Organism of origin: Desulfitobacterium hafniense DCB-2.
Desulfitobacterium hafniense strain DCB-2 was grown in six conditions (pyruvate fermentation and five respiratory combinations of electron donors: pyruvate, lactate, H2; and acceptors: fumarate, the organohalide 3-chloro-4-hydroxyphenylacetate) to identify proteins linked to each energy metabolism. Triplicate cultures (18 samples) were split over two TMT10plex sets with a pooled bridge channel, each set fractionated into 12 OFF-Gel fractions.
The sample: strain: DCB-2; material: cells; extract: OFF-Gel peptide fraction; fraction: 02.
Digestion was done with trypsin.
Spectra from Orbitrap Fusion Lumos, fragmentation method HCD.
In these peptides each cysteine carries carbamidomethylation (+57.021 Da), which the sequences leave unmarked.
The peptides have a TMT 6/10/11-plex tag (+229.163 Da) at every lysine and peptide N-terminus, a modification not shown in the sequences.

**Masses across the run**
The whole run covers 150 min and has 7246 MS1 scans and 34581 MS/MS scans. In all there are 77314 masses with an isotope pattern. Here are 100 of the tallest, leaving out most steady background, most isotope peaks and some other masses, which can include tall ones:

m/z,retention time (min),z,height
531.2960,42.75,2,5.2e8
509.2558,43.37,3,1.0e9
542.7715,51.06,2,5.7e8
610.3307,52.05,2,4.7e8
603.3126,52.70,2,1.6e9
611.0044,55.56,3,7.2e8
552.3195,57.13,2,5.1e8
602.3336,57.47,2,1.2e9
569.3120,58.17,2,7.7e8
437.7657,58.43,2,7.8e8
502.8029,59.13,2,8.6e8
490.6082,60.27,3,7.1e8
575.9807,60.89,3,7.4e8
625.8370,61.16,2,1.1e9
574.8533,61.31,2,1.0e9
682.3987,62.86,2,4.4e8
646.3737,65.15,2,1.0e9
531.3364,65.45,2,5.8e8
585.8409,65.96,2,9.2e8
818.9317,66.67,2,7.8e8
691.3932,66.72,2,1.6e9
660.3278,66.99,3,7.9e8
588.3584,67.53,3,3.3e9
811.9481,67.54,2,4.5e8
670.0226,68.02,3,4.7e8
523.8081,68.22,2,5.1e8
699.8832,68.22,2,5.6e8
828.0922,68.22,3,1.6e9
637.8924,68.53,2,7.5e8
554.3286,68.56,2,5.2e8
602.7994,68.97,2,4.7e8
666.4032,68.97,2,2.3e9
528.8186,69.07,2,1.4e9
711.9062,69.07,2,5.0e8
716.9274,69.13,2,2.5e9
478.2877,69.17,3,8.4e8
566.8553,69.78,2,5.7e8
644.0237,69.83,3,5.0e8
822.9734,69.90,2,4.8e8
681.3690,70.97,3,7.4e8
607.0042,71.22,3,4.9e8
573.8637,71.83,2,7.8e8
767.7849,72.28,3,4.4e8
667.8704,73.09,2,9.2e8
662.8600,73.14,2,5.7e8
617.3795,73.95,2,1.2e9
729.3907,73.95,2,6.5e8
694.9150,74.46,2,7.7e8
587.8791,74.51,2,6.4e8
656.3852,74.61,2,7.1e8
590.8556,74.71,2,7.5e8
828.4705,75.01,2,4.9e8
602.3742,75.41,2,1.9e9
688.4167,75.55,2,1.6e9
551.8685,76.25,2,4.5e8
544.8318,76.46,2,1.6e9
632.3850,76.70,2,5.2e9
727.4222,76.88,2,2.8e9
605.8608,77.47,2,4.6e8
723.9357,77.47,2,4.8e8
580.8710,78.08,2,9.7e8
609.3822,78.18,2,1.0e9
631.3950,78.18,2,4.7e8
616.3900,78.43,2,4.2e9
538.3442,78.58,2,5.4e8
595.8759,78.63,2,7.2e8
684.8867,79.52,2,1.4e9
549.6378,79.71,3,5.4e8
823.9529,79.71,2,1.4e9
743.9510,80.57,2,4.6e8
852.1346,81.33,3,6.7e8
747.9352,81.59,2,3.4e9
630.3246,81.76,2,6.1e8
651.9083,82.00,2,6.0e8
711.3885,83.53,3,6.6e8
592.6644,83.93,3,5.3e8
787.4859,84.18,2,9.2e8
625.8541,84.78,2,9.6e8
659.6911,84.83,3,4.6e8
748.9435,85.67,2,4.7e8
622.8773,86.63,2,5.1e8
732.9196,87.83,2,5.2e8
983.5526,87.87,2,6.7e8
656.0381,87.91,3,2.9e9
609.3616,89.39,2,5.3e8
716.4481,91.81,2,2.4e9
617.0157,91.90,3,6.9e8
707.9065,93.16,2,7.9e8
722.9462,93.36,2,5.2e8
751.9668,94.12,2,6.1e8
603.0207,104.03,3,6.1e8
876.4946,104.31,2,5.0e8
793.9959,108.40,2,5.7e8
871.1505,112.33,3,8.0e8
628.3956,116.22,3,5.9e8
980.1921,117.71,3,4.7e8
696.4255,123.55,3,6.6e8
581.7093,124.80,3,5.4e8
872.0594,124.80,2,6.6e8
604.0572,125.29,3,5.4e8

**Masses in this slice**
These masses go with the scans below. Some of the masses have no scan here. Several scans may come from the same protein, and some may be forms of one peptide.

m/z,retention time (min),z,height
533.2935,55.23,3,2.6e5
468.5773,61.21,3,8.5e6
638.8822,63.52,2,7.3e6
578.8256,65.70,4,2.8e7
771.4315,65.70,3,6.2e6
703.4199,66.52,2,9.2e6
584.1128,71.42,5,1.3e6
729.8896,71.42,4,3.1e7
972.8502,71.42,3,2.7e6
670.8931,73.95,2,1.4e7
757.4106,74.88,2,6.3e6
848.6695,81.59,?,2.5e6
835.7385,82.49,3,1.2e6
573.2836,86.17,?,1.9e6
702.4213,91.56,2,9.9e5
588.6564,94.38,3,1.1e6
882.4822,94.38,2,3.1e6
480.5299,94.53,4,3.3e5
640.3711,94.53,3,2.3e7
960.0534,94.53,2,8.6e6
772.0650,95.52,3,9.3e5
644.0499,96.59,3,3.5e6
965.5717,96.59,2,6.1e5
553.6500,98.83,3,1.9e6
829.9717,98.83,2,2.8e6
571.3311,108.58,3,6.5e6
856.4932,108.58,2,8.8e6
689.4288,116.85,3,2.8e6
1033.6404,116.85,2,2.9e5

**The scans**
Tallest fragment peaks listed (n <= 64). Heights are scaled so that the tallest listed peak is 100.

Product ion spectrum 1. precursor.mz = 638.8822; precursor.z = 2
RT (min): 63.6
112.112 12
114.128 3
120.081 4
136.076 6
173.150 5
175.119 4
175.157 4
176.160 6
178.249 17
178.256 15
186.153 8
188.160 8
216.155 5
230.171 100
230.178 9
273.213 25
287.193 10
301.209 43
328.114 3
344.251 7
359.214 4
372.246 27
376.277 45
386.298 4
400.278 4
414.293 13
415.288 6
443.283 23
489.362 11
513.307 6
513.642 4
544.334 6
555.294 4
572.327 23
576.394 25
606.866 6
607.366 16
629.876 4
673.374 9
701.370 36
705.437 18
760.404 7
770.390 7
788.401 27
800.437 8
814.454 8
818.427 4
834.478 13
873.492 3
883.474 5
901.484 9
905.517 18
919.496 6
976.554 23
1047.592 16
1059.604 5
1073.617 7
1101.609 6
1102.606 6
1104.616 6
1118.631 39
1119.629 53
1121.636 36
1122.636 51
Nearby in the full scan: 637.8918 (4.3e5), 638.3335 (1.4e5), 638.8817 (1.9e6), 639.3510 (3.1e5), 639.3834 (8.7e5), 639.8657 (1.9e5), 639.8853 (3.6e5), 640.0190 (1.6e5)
Fragment annotation:
ion	m/z
y1	376.28
y2	489.36
y3	576.39
y4	705.44
y5	834.48
y6	905.52
y7	976.55
b1	301.21
b2	372.25
b3	443.28
b4	572.33
b5	701.37
b6	788.40
b7	901.48
b6-H2O	770.39
b7-H2O	883.47
a1	273.21
a2	344.25
a3	415.29
a4	544.33
a5	673.37
a6	760.40
a7	873.49
prec-H2O²⁺	629.88
intact tag	230.17
Shortlist:
1. AAAEESLK, 0.99
Protein: Diguanylate cyclase and metal dependent phosphohydrolase (Dhaf_4565, B8FWR8)

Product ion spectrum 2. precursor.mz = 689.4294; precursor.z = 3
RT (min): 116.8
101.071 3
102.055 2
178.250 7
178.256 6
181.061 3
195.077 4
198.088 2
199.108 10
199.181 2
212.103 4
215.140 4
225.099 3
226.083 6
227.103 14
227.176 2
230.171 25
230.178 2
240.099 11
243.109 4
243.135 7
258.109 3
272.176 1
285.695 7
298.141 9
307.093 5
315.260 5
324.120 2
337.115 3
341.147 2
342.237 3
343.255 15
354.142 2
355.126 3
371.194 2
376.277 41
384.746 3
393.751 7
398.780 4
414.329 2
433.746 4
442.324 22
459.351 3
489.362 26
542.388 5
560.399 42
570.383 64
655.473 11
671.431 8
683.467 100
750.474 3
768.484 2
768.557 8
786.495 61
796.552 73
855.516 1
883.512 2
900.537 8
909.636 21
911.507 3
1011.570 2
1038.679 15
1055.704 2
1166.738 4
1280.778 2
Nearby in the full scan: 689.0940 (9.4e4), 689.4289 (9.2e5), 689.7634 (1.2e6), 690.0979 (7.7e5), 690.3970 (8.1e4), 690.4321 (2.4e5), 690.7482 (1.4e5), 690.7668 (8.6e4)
Fragment annotation:
ion	m/z
y1	376.28
y2	489.36
y3	560.40
y5	786.50
y5²⁺	393.75
y6	900.54
b1	343.26
b2	442.32
b3	570.38
b4	683.47
b5	796.55
b6	909.64
b7	1038.68
b8	1166.74
b9	1280.78
y4-H2O	671.43
y5-H2O	768.48
y5-H2O²⁺	384.75
y6-NH3	883.51
y7-NH3	1011.57
a1	315.26
a2	414.33
a3	542.39
a4	655.47
a5	768.56
internal-PE-CO	199.11
internal-LI-CO	199.18
internal-NP	212.10
internal-IE-CO	215.14
internal-PE	227.10
internal-LI	227.18
internal-EQ-H2O	240.10
internal-QN	243.11
internal-IE	243.14
internal-EQ	258.11
internal-PEA	298.14
internal-NPE	341.15
internal-IEQ	371.19
Imm-Q	101.07
Imm-E	102.06
intact tag	230.17
Shortlist:
1. LVQLIIEQNPEALK, 0.99
Protein: Anti-sigma F factor (spoIIAB, B8FPM7)

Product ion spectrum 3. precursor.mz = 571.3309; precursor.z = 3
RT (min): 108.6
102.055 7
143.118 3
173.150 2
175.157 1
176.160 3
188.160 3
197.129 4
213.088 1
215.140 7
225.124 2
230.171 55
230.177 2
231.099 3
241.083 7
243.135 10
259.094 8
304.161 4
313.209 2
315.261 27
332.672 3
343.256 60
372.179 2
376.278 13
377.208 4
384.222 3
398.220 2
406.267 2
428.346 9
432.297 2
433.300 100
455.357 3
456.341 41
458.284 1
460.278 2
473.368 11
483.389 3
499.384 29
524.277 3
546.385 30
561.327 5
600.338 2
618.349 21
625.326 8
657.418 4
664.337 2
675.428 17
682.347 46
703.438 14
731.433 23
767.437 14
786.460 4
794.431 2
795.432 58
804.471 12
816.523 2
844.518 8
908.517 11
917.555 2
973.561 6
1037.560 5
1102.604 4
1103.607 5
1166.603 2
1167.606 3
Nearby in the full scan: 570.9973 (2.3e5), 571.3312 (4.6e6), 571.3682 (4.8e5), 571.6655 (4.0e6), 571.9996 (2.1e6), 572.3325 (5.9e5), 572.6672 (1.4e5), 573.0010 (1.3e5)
Fragment annotation:
ion	m/z
y1	376.28
y2	433.30
y3	546.39
y4	675.43
y5	804.47
y6	917.56
b1	377.21
b2	524.28
b3	625.33
b4	682.35
b5	795.43
b6	908.52
b7	1037.56
b8	1166.60
y4-H2O	657.42
y5-H2O	786.46
b2-CH4SO	460.28
b3-CH4SO	561.33
b4-CH4SO	618.35
b4-H2O	664.34
b5-CH4SO	731.43
b6-CH4SO	844.52
b7-CH4SO	973.56
b8-CH4SO	1102.60
a5	767.44
internal-IE-CO	215.14
internal-IE-H2O	225.12
internal-EE-CO	231.10
internal-EE-H2O	241.08
internal-IE	243.14
internal-EE	259.09
internal-IEE	372.18
Imm-E	102.06
intact tag	230.17
b8-CH4SO+i	1103.61
b8+i	1167.61
Shortlist:
1. M[+15.9949]FTGIIEELGK, 0.99
Protein: Riboflavin synthase (Dhaf_2809, B8FXB4)

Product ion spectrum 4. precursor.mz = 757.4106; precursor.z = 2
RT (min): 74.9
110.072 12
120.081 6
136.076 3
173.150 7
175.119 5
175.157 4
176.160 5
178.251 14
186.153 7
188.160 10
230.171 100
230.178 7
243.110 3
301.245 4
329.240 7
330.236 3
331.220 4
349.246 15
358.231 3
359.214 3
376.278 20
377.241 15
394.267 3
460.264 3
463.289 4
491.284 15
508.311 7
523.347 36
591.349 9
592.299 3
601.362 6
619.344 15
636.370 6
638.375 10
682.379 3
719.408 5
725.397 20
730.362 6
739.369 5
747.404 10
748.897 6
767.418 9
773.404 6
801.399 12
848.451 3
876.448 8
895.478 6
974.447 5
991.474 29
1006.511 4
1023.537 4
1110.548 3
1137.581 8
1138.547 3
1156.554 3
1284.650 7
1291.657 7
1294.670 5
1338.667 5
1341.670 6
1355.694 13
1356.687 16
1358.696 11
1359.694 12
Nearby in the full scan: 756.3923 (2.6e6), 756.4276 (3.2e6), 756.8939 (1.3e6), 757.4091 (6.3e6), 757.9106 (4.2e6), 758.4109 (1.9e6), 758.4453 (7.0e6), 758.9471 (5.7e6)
Fragment annotation:
ion	m/z
y1	376.28
y2	523.35
y3	638.38
y4	767.42
y5	895.48
y6	1023.54
y7	1137.58
b1	377.24
b2	491.28
b3	619.34
b4	747.40
b5	876.45
b6	991.47
b7	1138.55
y6-NH3	1006.51
b6-NH3	974.45
a1	349.25
a2	463.29
a3	591.35
a4	719.41
a5	848.45
a7	1110.55
prec-NH3²⁺	748.90
Imm-F	120.08
intact tag	230.17
Shortlist:
1. FNQQEDFK, 0.99
Protein: Diguanylate cyclase and metal dependent phosphohydrolase (Dhaf_4565, B8FWR8)

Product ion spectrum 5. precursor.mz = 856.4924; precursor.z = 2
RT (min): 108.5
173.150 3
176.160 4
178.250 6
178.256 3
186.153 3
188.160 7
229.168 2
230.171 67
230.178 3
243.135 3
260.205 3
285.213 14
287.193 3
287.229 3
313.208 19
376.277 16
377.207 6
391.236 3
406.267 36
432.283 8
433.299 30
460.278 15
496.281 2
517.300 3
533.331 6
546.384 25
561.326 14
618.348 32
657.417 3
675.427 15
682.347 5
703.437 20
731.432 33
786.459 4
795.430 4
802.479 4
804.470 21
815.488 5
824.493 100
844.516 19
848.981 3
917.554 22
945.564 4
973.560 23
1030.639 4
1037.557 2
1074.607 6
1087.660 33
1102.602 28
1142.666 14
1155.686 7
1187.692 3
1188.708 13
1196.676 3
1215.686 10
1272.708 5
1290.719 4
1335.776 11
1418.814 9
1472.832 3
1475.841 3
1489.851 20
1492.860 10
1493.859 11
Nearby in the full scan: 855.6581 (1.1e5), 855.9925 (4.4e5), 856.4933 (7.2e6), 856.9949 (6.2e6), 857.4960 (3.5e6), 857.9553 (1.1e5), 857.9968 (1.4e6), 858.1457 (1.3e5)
Same neutral mass as scan 3, at another charge and at about the same time. The peaks in common include that scan's b5, b7, y1, y2, y3, y4, y5 and y6.
Fragment annotation:
ion	m/z
y1	376.28
y2	433.30
y3	546.38
y4	675.43
y5	804.47
y6	917.55
y7	1030.64
y8	1087.66
y9	1188.71
y10	1335.78
b1	377.21
b4	682.35
b5	795.43
b7	1037.56
y4-H2O	657.42
y5-H2O	786.46
b2-CH4SO	460.28
b3-CH4SO	561.33
b4-CH4SO	618.35
b5-CH4SO	731.43
b6-CH4SO	844.52
b7-CH4SO	973.56
b8-CH4SO	1102.60
b9-CH4SO	1215.69
b10-CH4SO	1272.71
a2	496.28
prec-CH4SO²⁺	824.49
intact tag	230.17
Shortlist:
1. M[+15.9949]FTGIIEELGK, 0.99
Protein: Riboflavin synthase (Dhaf_2809, B8FXB4)

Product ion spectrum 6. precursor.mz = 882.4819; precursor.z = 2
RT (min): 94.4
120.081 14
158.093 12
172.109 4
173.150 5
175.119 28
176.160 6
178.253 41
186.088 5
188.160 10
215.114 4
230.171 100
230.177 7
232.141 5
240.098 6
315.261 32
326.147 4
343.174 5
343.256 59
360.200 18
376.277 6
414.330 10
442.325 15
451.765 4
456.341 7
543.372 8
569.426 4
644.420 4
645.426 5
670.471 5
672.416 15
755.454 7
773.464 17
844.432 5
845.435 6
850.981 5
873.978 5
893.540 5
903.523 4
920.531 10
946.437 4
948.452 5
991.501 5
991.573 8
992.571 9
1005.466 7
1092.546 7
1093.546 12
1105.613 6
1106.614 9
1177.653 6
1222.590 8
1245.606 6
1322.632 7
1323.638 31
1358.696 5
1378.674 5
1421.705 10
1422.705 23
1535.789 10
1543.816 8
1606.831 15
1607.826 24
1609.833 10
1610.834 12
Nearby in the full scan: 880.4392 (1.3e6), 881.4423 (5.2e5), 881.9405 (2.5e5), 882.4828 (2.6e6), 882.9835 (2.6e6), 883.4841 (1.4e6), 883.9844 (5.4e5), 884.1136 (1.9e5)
Fragment annotation:
ion	m/z
y1	175.12
y2	232.14
y3	360.20
y8	844.43
y9	991.50
y10	1092.55
y12	1322.63
y13	1421.71
b1	343.26
b2	442.33
b3	543.37
b4	672.42
b5	773.46
b6	920.53
b7	991.57
b8	1105.61
y1-NH3	158.09
y2-NH3	215.11
y3-NH3	343.17
b5-H2O	755.45
a1	315.26
a2	414.33
a4	644.42
internal-AN	186.09
Imm-F	120.08
intact tag	230.17
b7+i	992.57
Shortlist:
1. LVTETFANAVEQGR, 0.99
Protein: Diguanylate cyclase and metal dependent phosphohydrolase (Dhaf_4565, B8FWR8)

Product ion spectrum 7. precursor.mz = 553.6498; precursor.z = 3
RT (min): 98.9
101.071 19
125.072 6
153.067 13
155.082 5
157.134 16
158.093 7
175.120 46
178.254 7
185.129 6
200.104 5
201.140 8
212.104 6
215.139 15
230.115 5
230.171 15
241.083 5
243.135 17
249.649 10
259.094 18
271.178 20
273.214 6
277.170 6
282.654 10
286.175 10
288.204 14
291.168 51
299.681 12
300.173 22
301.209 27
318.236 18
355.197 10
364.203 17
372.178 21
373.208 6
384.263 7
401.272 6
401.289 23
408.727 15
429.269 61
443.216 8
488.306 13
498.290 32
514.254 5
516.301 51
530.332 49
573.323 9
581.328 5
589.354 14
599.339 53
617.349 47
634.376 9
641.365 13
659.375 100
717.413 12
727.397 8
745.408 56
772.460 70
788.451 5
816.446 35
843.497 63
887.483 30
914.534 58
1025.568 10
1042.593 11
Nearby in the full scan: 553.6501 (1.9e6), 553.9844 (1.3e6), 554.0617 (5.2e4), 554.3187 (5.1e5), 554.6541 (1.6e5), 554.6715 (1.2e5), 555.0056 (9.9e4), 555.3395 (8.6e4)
Fragment annotation:
ion	m/z
y1	175.12
y2	288.20
y3	401.29
y4	530.33
y5	659.38
y6	772.46
y7	843.50
y8	914.53
y9	1042.59
b1	301.21
b2	429.27
b3	516.30
b4	617.35
b5	745.41
b6	816.45
b7	887.48
y1-NH3	158.09
y2-NH3	271.18
y3-NH3	384.26
y5-H2O	641.37
y9-NH3	1025.57
b3-H2O	498.29
b4-H2O	599.34
b5-H2O	727.40
a1	273.21
a2	401.27
a3	488.31
a4	589.35
a5	717.41
a6	788.45
internal-AI-CO	157.13
internal-AI	185.13
internal-QA	200.10
internal-TQ-H2O	212.10
internal-IE-CO	215.14
internal-TQ	230.12
internal-EE-H2O	241.08
internal-IE	243.14
internal-EE	259.09
internal-IEE	372.18
internal-AIEE	443.22
Imm-Q	101.07
intact tag	230.17
Shortlist:
1. AQSTQAAIEEILR, 0.99
Protein: Diguanylate cyclase and metal dependent phosphohydrolase (Dhaf_4565, B8FWR8)

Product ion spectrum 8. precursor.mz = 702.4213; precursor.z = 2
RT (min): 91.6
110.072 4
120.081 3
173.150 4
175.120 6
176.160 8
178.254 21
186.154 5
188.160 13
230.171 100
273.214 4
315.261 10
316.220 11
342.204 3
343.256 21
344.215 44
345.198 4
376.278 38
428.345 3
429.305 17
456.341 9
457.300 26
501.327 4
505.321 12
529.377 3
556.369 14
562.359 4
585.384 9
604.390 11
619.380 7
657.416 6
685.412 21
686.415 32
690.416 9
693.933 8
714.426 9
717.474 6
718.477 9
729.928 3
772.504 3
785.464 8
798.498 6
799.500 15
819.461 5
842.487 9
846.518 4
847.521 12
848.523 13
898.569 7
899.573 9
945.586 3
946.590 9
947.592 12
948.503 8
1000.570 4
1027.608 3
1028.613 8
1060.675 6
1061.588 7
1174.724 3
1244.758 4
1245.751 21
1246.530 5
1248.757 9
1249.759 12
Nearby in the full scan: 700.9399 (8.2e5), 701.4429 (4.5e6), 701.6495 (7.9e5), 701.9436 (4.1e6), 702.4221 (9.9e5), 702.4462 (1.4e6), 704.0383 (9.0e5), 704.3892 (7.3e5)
Fragment annotation:
ion	m/z
y1	376.28
y2	562.36
y3	619.38
y4	690.42
y5	819.46
y6	948.50
y7	1061.59
b1	343.26
b2	456.34
b3	585.38
b4	714.43
b5	785.46
b6	842.49
a1	315.26
a2	428.35
intact tag	230.17
Shortlist:
1. LIEEAGWK, 0.99
Protein: UDP-N-acetylenolpyruvoylglucosamine reductase (murB, B8FT55)

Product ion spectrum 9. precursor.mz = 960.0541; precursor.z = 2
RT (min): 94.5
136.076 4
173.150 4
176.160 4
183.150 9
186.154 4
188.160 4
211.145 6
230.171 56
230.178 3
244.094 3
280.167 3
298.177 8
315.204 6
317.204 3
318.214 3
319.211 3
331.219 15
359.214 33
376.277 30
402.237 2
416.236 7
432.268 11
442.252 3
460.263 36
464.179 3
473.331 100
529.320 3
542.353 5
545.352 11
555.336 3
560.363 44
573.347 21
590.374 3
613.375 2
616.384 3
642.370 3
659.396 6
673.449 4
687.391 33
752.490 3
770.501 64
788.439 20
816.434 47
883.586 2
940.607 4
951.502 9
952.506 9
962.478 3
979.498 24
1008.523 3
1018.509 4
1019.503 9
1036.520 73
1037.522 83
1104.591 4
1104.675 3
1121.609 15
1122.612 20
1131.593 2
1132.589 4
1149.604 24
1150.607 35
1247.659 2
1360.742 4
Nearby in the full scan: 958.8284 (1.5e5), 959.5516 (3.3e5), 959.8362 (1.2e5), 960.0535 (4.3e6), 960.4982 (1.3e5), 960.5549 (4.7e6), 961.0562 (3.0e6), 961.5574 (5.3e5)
Fragment annotation:
ion	m/z
y1	376.28
y2	473.33
y3	560.36
y4	673.45
y5	770.50
y6	883.59
y7	940.61
b1	359.21
b2	460.26
b3	573.35
b4	687.39
b5	816.43
b6	979.50
b7	1036.52
b8	1149.60
y3-H2O	542.35
y5-H2O	752.49
b2-H2O	442.25
b3-H2O	555.34
b6-NH3	962.48
b7-H2O	1018.51
b8-H2O	1131.59
a1	331.22
a2	432.27
a3	545.35
a4	659.40
a5	788.44
a6	951.50
a7	1008.52
a8	1121.61
internal-IP-CO	183.15
internal-IP	211.15
internal-NE	244.09
internal-PIS-H2O	280.17
internal-PIS	298.18
internal-NEYG	464.18
Imm-Y	136.08
intact tag	230.17
a6+i	952.51
b7+i	1037.52
a8+i	1122.61
Shortlist:
1. ETLNEYGIPISPK, 0.99
Protein: Uncharacterized protein (Dhaf_3280, B8G2E8)

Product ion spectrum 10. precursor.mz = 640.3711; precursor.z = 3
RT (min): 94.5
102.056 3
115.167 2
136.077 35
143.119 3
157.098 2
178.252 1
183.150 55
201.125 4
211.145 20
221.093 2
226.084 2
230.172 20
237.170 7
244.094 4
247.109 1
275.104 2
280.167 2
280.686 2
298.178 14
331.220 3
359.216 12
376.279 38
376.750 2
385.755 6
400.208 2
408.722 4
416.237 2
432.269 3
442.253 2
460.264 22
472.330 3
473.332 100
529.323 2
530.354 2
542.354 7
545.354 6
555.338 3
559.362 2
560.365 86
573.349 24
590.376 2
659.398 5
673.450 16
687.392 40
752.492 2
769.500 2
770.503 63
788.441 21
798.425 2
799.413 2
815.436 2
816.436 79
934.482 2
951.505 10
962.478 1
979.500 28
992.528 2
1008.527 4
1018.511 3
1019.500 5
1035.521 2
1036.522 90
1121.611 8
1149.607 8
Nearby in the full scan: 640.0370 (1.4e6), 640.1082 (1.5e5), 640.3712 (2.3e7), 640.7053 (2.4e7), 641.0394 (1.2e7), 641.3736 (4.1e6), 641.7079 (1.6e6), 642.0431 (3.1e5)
The same neutral mass as scan 9, at another charge and at about the same time. Shared peaks include that scan's b6, b7, b8, y1, y2, y3, y4 and y5.
Fragment annotation:
ion	m/z
y1	376.28
y2	473.33
y2²⁺	237.17
y3	560.37
y3²⁺	280.69
y4	673.45
y5	770.50
y5²⁺	385.76
b1	359.22
b2	460.26
b3	573.35
b4	687.39
b5	816.44
b6	979.50
b7	1036.52
b8	1149.61
y3-H2O	542.35
y5-H2O	752.49
y5-H2O²⁺	376.75
b2-H2O	442.25
b3-H2O	555.34
b5-H2O	798.43
b5-NH3	799.41
b6-NH3	962.48
b7-H2O	1018.51
b7-NH3	1019.50
a1	331.22
a2	432.27
a3	545.35
a4	659.40
a5	788.44
a6	951.51
a7	1008.53
a8	1121.61
internal-IP-CO	183.15
internal-IS	201.13
internal-IP	211.15
internal-YG	221.09
internal-NE-H2O	226.08
internal-NE	244.09
internal-PIS-H2O	280.17
internal-PIS	298.18
Imm-E	102.06
Imm-Y	136.08
intact tag	230.17
Shortlist:
1. ETLNEYGIPISPK, 0.99
Protein: Uncharacterized protein (Dhaf_3280, B8G2E8)

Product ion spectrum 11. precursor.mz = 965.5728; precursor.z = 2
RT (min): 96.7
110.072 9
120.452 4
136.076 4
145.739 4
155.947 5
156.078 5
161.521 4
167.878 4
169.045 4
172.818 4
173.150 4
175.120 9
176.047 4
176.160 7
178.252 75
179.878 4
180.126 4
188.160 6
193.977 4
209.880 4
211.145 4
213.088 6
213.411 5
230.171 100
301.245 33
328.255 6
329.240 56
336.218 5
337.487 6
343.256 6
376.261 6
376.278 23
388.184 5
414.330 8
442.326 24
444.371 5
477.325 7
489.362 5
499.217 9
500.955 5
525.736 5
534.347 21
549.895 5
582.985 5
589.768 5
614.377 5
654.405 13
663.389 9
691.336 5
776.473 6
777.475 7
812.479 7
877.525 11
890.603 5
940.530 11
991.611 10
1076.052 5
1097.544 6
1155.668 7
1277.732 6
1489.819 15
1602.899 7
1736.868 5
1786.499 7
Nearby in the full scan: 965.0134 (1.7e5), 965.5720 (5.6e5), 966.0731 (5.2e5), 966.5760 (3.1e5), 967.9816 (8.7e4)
Fragment annotation:
ion	m/z
y1	376.28
y2	477.33
y3	534.35
y4	663.39
y5	776.47
y6	877.53
b1	329.24
b2	442.33
b4	654.41
b6	812.48
b7	940.53
a1	301.25
a2	414.33
internal-PDSAQ	499.22
intact tag	230.17
Shortlist:
1. VLPDSAQLTLEGTK, 0.99
Protein: Riboflavin synthase (Dhaf_2809, B8FXB4)

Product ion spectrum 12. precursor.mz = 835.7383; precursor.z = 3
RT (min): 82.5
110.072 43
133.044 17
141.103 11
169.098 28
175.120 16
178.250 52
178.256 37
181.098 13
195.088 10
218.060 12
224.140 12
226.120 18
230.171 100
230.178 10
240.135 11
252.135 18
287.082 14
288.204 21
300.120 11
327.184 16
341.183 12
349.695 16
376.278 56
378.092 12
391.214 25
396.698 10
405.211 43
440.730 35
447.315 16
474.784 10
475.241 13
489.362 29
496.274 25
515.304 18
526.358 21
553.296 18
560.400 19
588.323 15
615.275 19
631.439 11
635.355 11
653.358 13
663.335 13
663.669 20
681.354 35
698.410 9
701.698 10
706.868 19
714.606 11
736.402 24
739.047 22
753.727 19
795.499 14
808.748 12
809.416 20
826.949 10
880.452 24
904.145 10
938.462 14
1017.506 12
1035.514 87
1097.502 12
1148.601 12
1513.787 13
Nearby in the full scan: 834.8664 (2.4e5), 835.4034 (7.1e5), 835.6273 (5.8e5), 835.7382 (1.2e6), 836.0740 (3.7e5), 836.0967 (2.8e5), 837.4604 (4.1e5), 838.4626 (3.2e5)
Fragment annotation:
ion	m/z
y1	175.12
y2	288.20
y5	635.36
y6	736.40
y8	938.46
y9	1035.51
y10	1148.60
b2	496.27
b3	553.30
b4	681.35
b4²⁺	341.18
b5	809.42
b5²⁺	405.21
b6	880.45
b6²⁺	440.73
b8	1097.50
y9-H2O	1017.51
b5-NH3²⁺	396.70
a4	653.36
internal-PSD	300.12
internal-CGC	378.09
Imm-H	110.07
Imm-C(cam)	133.04
intact tag	230.17
Shortlist:
1. EHGQQACGCVIPSDTFAELR as its M+1 isotope, 0.99
Protein: Diguanylate cyclase and metal dependent phosphohydrolase (Dhaf_4565, B8FWR8)

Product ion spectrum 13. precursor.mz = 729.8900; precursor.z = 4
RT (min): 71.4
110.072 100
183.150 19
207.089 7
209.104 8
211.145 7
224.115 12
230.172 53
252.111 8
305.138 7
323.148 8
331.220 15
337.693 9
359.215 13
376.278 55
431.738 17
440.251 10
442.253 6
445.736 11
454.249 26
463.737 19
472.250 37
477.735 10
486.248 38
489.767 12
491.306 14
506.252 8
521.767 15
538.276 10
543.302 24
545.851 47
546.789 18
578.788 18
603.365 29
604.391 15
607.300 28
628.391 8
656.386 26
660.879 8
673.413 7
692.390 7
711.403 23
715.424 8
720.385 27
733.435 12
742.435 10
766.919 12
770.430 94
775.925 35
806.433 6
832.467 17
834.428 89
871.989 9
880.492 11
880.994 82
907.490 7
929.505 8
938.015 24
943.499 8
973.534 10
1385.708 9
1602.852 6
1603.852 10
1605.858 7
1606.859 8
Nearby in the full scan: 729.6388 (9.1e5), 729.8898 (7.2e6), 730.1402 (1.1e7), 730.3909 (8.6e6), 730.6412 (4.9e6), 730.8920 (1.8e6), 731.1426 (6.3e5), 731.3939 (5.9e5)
Fragment annotation:
ion	m/z
y1	376.28
y2	491.31
y3	604.39
y4	733.44
y5²⁺	545.85
y6²⁺	603.37
y7²⁺	660.88
y8²⁺	711.40
y9²⁺	775.93
y10²⁺	832.47
y11²⁺	880.99
y12²⁺	938.02
y13²⁺	973.53
b1	359.22
b2	506.25
b3	607.30
b4	720.39
b5	834.43
b6²⁺	486.25
b7²⁺	521.77
b8²⁺	578.79
y4-H2O	715.42
y9-H2O²⁺	766.92
y11-H2O²⁺	871.99
y12-NH3²⁺	929.51
b2-CH4SO	442.25
b3-CH4SO	543.30
b4-CH4SO	656.39
b5-CH4SO	770.43
b6-CH4SO	907.49
b6-NH3²⁺	477.74
a1	331.22
a4	692.39
a5	806.43
internal-PI-CO	183.15
internal-HA	209.10
internal-PI	211.15
internal-NH-CO	224.12
internal-NH	252.11
internal-NHA	323.15
Imm-H	110.07
intact tag	230.17
Shortlist:
1. EM[+15.9949]TINHANPIETDDKELDK, 0.99
Protein: Uncharacterized protein (Dhaf_3280, B8G2E8)

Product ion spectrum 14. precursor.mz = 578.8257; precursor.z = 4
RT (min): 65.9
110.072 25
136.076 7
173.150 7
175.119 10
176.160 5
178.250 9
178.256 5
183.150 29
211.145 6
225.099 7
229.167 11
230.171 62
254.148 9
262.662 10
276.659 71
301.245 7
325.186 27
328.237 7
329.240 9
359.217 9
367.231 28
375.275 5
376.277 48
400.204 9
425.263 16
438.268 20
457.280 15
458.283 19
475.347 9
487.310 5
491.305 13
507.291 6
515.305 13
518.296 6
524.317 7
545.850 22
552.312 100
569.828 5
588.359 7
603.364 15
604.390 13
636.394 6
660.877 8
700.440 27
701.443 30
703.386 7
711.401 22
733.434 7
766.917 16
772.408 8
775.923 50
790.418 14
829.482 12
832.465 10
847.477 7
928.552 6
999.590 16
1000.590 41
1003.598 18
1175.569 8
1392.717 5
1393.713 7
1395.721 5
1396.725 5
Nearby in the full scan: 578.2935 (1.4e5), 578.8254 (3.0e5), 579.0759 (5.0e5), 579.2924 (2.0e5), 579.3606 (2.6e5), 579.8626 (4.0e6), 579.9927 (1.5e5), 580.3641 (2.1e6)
Compared with scan 13, the neutral mass is about 604.26 Da lighter. Shared peaks include that scan's y3, y4, y5²⁺, y6²⁺, y7²⁺, y8²⁺, y9²⁺ and y10²⁺. Moved by the same mass, divided by the ion's charge: that scan's b8²⁺ to 276.66 (b3²⁺ here).
Fragment annotation:
ion	m/z
y1	376.28
y2	491.31
y3	604.39
y4	733.43
y5²⁺	545.85
y6²⁺	603.36
y7²⁺	660.88
y8²⁺	711.40
y9²⁺	775.92
y10²⁺	832.47
b1	367.23
b2	438.27
b3	552.31
b3²⁺	276.66
b4²⁺	325.19
y9-H2O²⁺	766.92
a3	524.32
internal-PI-CO	183.15
internal-PI	211.15
internal-KE	487.31
Imm-H	110.07
intact tag	230.17
Shortlist:
1. HANPIETDDKELDK, 0.99
Protein: Uncharacterized protein (Dhaf_3280, B8G2E8)

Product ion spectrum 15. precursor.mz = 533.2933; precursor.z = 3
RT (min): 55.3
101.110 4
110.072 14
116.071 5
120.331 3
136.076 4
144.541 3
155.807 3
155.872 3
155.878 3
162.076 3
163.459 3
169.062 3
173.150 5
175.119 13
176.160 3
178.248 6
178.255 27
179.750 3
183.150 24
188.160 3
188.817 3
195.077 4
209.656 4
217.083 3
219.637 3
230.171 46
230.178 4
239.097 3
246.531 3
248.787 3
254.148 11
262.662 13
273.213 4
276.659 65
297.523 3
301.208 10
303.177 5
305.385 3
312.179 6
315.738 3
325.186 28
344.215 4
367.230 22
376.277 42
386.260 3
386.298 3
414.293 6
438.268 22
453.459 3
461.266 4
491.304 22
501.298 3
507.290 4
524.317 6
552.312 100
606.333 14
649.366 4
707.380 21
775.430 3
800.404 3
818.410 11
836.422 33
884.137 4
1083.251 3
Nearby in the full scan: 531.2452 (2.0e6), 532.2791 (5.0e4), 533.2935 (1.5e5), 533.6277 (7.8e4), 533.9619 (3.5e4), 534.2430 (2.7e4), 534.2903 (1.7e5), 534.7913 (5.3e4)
Relative to scan 14, this peptide measures about 714.42 Da lighter. Recurring here: that scan's b1, b2, b3, b3²⁺, b4²⁺, y1 and y2.
Fragment annotation:
ion	m/z
y1	376.28
y2	491.30
y3	606.33
y4	707.38
y5	836.42
b1	367.23
b2	438.27
b2²⁺	219.64
b3	552.31
b3²⁺	276.66
b4	649.37
b4²⁺	325.19
y5-H2O	818.41
a3	524.32
internal-TD	217.08
Imm-H	110.07
intact tag	230.17
Shortlist:
1. HANPIETDDK, 0.99
Protein: Uncharacterized protein (Dhaf_3280, B8G2E8)

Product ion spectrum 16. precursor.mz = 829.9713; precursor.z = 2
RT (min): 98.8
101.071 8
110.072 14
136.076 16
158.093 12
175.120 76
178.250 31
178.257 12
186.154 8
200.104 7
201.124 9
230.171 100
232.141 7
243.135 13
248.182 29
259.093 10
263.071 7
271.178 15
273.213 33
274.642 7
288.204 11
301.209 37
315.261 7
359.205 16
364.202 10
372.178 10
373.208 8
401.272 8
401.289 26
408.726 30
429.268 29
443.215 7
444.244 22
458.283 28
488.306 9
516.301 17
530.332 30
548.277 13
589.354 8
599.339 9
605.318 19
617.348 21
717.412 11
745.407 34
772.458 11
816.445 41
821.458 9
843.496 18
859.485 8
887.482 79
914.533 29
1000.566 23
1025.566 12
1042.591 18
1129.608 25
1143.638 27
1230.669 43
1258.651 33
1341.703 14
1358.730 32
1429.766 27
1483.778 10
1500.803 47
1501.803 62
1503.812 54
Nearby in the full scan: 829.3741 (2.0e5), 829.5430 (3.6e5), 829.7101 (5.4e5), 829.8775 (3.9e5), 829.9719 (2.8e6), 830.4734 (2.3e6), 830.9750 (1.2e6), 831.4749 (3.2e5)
The same neutral mass as scan 7, at another charge and at about the same time. Shared peaks include that scan's y1, y2, y3, y4, y6, y7, y8 and y9.
Fragment annotation:
ion	m/z
y1	175.12
y2	288.20
y3	401.29
y4	530.33
y6	772.46
y7	843.50
y8	914.53
y9	1042.59
y10	1143.64
y11	1230.67
y12	1358.73
b1	301.21
b2	429.27
b3	516.30
b4	617.35
b5	745.41
b6	816.45
b7	887.48
b8	1000.57
b9	1129.61
b10	1258.65
y1-NH3	158.09
y2-NH3	271.18
y9-NH3	1025.57
y12-NH3	1341.70
b4-H2O	599.34
a1	273.21
a2	401.27
a3	488.31
a4	589.35
a5	717.41
a7	859.49
prec-NH3²⁺	821.46
internal-QA	200.10
internal-IE	243.14
internal-EE	259.09
internal-IEE	372.18
internal-AIEE	443.22
Imm-Q	101.07
intact tag	230.17
Shortlist:
1. AQSTQAAIEEILR, 0.99
Protein: Diguanylate cyclase and metal dependent phosphohydrolase (Dhaf_4565, B8FWR8)

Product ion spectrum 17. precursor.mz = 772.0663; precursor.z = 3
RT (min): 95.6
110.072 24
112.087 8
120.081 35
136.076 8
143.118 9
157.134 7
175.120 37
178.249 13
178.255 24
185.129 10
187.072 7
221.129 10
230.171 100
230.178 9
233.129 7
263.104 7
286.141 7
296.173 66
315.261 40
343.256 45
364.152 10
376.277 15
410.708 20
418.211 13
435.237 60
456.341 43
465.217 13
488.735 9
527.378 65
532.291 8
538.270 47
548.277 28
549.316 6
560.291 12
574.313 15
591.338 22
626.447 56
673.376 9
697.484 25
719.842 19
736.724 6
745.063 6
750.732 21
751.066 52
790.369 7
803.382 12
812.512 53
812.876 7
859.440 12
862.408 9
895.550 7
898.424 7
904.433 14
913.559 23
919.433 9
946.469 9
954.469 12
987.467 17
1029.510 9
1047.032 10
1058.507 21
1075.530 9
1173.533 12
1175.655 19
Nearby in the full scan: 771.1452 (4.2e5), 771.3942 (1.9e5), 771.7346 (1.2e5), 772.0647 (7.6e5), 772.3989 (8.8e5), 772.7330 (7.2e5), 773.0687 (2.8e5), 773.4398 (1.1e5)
Fragment annotation:
ion	m/z
y1	175.12
y3	435.24
y4	591.34
y4²⁺	296.17
y6²⁺	410.71
b1	343.26
b2	456.34
b3	527.38
b4	626.45
b5	697.48
b6	812.51
b7	913.56
b9	1175.66
y3-NH3	418.21
y4-NH3	574.31
y6-NH3	803.38
y7-NH3	904.43
y9-CH4SO	1075.53
b7-H2O	895.55
a1	315.26
prec-CH4SO³⁺	750.73
internal-LA-CO	157.13
internal-LA	185.13
internal-AD	187.07
internal-FD	263.10
internal-VAD	286.14
internal-DTF	364.15
Imm-R-NH3	112.09
Imm-F	120.08
Imm-Y	136.08
intact tag	230.17
prec-CH4SO³⁺+i	751.07
Shortlist:
1. ILAVADTFDAM[+15.9949]TNDRPYR, 0.99
Protein: Diguanylate cyclase and metal dependent phosphohydrolase (Dhaf_4565, B8FWR8)

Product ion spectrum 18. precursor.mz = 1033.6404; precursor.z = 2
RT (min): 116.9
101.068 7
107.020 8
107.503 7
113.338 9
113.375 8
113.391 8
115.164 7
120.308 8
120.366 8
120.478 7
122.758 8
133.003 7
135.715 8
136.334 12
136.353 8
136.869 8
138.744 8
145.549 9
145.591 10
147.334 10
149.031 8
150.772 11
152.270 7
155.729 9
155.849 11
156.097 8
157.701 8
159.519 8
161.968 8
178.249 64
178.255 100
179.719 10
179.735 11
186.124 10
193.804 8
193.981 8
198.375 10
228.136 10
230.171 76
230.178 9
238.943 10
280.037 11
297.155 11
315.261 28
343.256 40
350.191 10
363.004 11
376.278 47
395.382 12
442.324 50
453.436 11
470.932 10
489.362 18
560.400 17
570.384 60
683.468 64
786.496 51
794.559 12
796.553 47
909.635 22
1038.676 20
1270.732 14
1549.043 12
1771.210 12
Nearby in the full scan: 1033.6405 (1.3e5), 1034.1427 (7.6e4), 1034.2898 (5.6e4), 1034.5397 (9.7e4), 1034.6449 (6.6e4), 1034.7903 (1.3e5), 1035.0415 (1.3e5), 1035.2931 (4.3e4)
Same neutral mass as scan 2, at another charge and at about the same time. Recurring here: that scan's b4, b5, b6, b7, y1, y2, y3 and y5.
Fragment annotation:
ion	m/z
y1	376.28
y2	489.36
y3	560.40
y5	786.50
y9	1270.73
b1	343.26
b2	442.32
b3	570.38
b4	683.47
b5	796.55
b6	909.64
b7	1038.68
a1	315.26
internal-VQ	228.14
intact tag	230.17
Shortlist:
1. LVQLIIEQNPEALK, 0.99
Protein: Anti-sigma F factor (spoIIAB, B8FPM7)

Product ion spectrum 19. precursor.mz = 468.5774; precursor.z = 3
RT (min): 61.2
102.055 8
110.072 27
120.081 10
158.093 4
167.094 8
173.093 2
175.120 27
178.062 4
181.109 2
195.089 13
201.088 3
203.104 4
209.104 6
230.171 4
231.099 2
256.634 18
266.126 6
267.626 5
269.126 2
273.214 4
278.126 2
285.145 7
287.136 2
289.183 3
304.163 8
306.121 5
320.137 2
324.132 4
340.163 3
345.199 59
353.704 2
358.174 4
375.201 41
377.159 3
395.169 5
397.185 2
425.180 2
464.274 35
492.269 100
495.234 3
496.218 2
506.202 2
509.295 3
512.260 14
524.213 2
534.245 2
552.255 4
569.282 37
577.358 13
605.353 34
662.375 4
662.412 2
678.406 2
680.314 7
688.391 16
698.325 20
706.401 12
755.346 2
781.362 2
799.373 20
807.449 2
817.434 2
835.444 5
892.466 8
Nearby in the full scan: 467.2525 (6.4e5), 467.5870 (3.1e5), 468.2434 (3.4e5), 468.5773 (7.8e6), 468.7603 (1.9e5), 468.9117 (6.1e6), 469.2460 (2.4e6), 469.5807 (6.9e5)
Fragment annotation:
ion	m/z
y1	175.12
y2	304.16
y3	375.20
y4	512.26
y4²⁺	256.63
y5	569.28
y5²⁺	285.15
y6	698.33
y7	799.37
b1	345.20
b2	492.27
b3	605.35
b4	706.40
b5	835.44
b6	892.47
y1-NH3	158.09
y2-NH3	287.14
y3-NH3	358.17
y4-NH3	495.23
y5-NH3	552.26
y6-H2O	680.31
y7-H2O	781.36
b4-H2O	688.39
b5-H2O	817.43
a2	464.27
a3	577.36
a4	678.41
a5	807.45
internal-GH-CO	167.09
internal-AE-CO	173.09
internal-HA-CO	181.11
internal-GH	195.09
internal-AE	201.09
internal-TE-CO	203.10
internal-HA	209.10
internal-TE	231.10
internal-GHA	266.13
internal-EGH-H2O	306.12
internal-EGH	324.13
internal-EGHA	395.17
internal-TEGH	425.18
Imm-E	102.06
Imm-H	110.07
Imm-F	120.08
intact tag	230.17
Shortlist:
1. DFITEGHAER, 0.99
Protein: Diguanylate cyclase and metal dependent phosphohydrolase (Dhaf_4565, B8FWR8)

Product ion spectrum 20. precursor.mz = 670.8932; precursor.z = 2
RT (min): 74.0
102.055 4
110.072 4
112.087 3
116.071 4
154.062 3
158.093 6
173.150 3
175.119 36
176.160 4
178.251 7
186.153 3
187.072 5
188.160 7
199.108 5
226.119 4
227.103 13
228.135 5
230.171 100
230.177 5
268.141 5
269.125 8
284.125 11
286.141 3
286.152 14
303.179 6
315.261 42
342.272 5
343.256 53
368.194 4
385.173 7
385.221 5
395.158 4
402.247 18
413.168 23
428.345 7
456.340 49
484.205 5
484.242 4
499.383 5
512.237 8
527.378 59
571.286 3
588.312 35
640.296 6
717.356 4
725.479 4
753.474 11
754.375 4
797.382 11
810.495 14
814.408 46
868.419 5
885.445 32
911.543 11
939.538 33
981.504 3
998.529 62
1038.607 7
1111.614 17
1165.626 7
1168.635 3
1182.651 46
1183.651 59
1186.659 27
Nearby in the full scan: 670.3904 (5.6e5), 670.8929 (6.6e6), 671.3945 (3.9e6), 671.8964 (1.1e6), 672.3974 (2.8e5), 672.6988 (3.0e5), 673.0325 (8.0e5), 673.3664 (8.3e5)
Fragment annotation:
ion	m/z
y1	175.12
y2	303.18
y3	402.25
y5	588.31
y6	717.36
y7	814.41
y8	885.45
y9	998.53
b1	343.26
b2	456.34
b3	527.38
b5	753.47
b6	810.50
b7	939.54
b8	1038.61
y1-NH3	158.09
y2-NH3	286.15
y3-NH3	385.22
y5-NH3	571.29
y7-NH3	797.38
y8-NH3	868.42
y9-NH3	981.50
a1	315.26
a2	428.35
a3	499.38
a5	725.48
a7	911.54
internal-EG	187.07
internal-PE-CO	199.11
internal-PE	227.10
internal-VQ	228.14
internal-PEG	284.13
internal-GEV	286.14
internal-PEGE	413.17
internal-PEGEV	512.24
internal-PEGEVQ	640.30
Imm-E	102.06
Imm-R-NH3	112.09
intact tag	230.17
Shortlist:
1. ILAPEGEVQR, 0.99
Protein: UDP-N-acetylenolpyruvoylglucosamine reductase (murB, B8FT55)

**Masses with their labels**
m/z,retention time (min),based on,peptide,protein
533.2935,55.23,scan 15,HANPIETDDK,Uncharacterized protein (B8G2E8)
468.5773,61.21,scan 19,DFITEGHAER,Diguanylate cyclase and metal dependent phosphohydrolase (B8FWR8)
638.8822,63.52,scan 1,AAAEESLK,Diguanylate cyclase and metal dependent phosphohydrolase (B8FWR8)
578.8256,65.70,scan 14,HANPIETDDKELDK,Uncharacterized protein (B8G2E8)
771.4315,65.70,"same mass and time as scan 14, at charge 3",HANPIETDDKELDK,Uncharacterized protein (B8G2E8)
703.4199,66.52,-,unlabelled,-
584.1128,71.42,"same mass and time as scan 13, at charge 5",EM[+15.9949]TINHANPIETDDKELDK,Uncharacterized protein (B8G2E8)
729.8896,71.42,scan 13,EM[+15.9949]TINHANPIETDDKELDK,Uncharacterized protein (B8G2E8)
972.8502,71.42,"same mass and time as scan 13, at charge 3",EM[+15.9949]TINHANPIETDDKELDK,Uncharacterized protein (B8G2E8)
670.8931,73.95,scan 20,ILAPEGEVQR,murB
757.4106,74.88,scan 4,FNQQEDFK,Diguanylate cyclase and metal dependent phosphohydrolase (B8FWR8)
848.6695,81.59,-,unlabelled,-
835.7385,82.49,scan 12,EHGQQACGCVIPSDTFAELR as its M+1 isotope,Diguanylate cyclase and metal dependent phosphohydrolase (B8FWR8)
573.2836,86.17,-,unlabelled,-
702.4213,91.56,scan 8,LIEEAGWK,murB
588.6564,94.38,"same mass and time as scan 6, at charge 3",LVTETFANAVEQGR,Diguanylate cyclase and metal dependent phosphohydrolase (B8FWR8)
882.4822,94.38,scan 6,LVTETFANAVEQGR,Diguanylate cyclase and metal dependent phosphohydrolase (B8FWR8)
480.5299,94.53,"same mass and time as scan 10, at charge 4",ETLNEYGIPISPK,Uncharacterized protein (B8G2E8)
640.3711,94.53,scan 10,ETLNEYGIPISPK,Uncharacterized protein (B8G2E8)
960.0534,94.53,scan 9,ETLNEYGIPISPK,Uncharacterized protein (B8G2E8)
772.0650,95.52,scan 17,ILAVADTFDAM[+15.9949]TNDRPYR,Diguanylate cyclase and metal dependent phosphohydrolase (B8FWR8)
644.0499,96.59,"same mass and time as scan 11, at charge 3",VLPDSAQLTLEGTK,Riboflavin synthase (B8FXB4)
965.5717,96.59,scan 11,VLPDSAQLTLEGTK,Riboflavin synthase (B8FXB4)
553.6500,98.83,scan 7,AQSTQAAIEEILR,Diguanylate cyclase and metal dependent phosphohydrolase (B8FWR8)
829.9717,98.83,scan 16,AQSTQAAIEEILR,Diguanylate cyclase and metal dependent phosphohydrolase (B8FWR8)
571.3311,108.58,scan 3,M[+15.9949]FTGIIEELGK,Riboflavin synthase (B8FXB4)
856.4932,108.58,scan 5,M[+15.9949]FTGIIEELGK,Riboflavin synthase (B8FXB4)
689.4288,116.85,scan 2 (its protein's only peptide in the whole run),LVQLIIEQNPEALK,spoIIAB (rests on one peptide)
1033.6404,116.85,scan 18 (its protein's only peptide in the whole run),LVQLIIEQNPEALK,spoIIAB (rests on one peptide)

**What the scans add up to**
- Scans 1, 4, 6, 7, 12, 16, 17 and 19: 7 peptides of Diguanylate cyclase and metal dependent phosphohydrolase (Dhaf_4565, B8FWR8). These scans cover residues 222-237, 264-283, 354-367, 669-678, 784-801 and 803-815 of its 833 residues.
- Scans 3, 5 and 11: 2 peptides of Riboflavin synthase (Dhaf_2809, B8FXB4). These scans cover residues 1-11 and 17-30 of its 214 residues.
- Scans 8 and 20: 2 peptides of UDP-N-acetylenolpyruvoylglucosamine reductase (murB, B8FT55). These scans cover residues 147-156 and 229-236 of its 293 residues.
- Scans 9, 10, 13, 14 and 15: 4 peptides of Uncharacterized protein (Dhaf_3280, B8G2E8). These scans cover residues 184-196 and 248-266 of its 369 residues.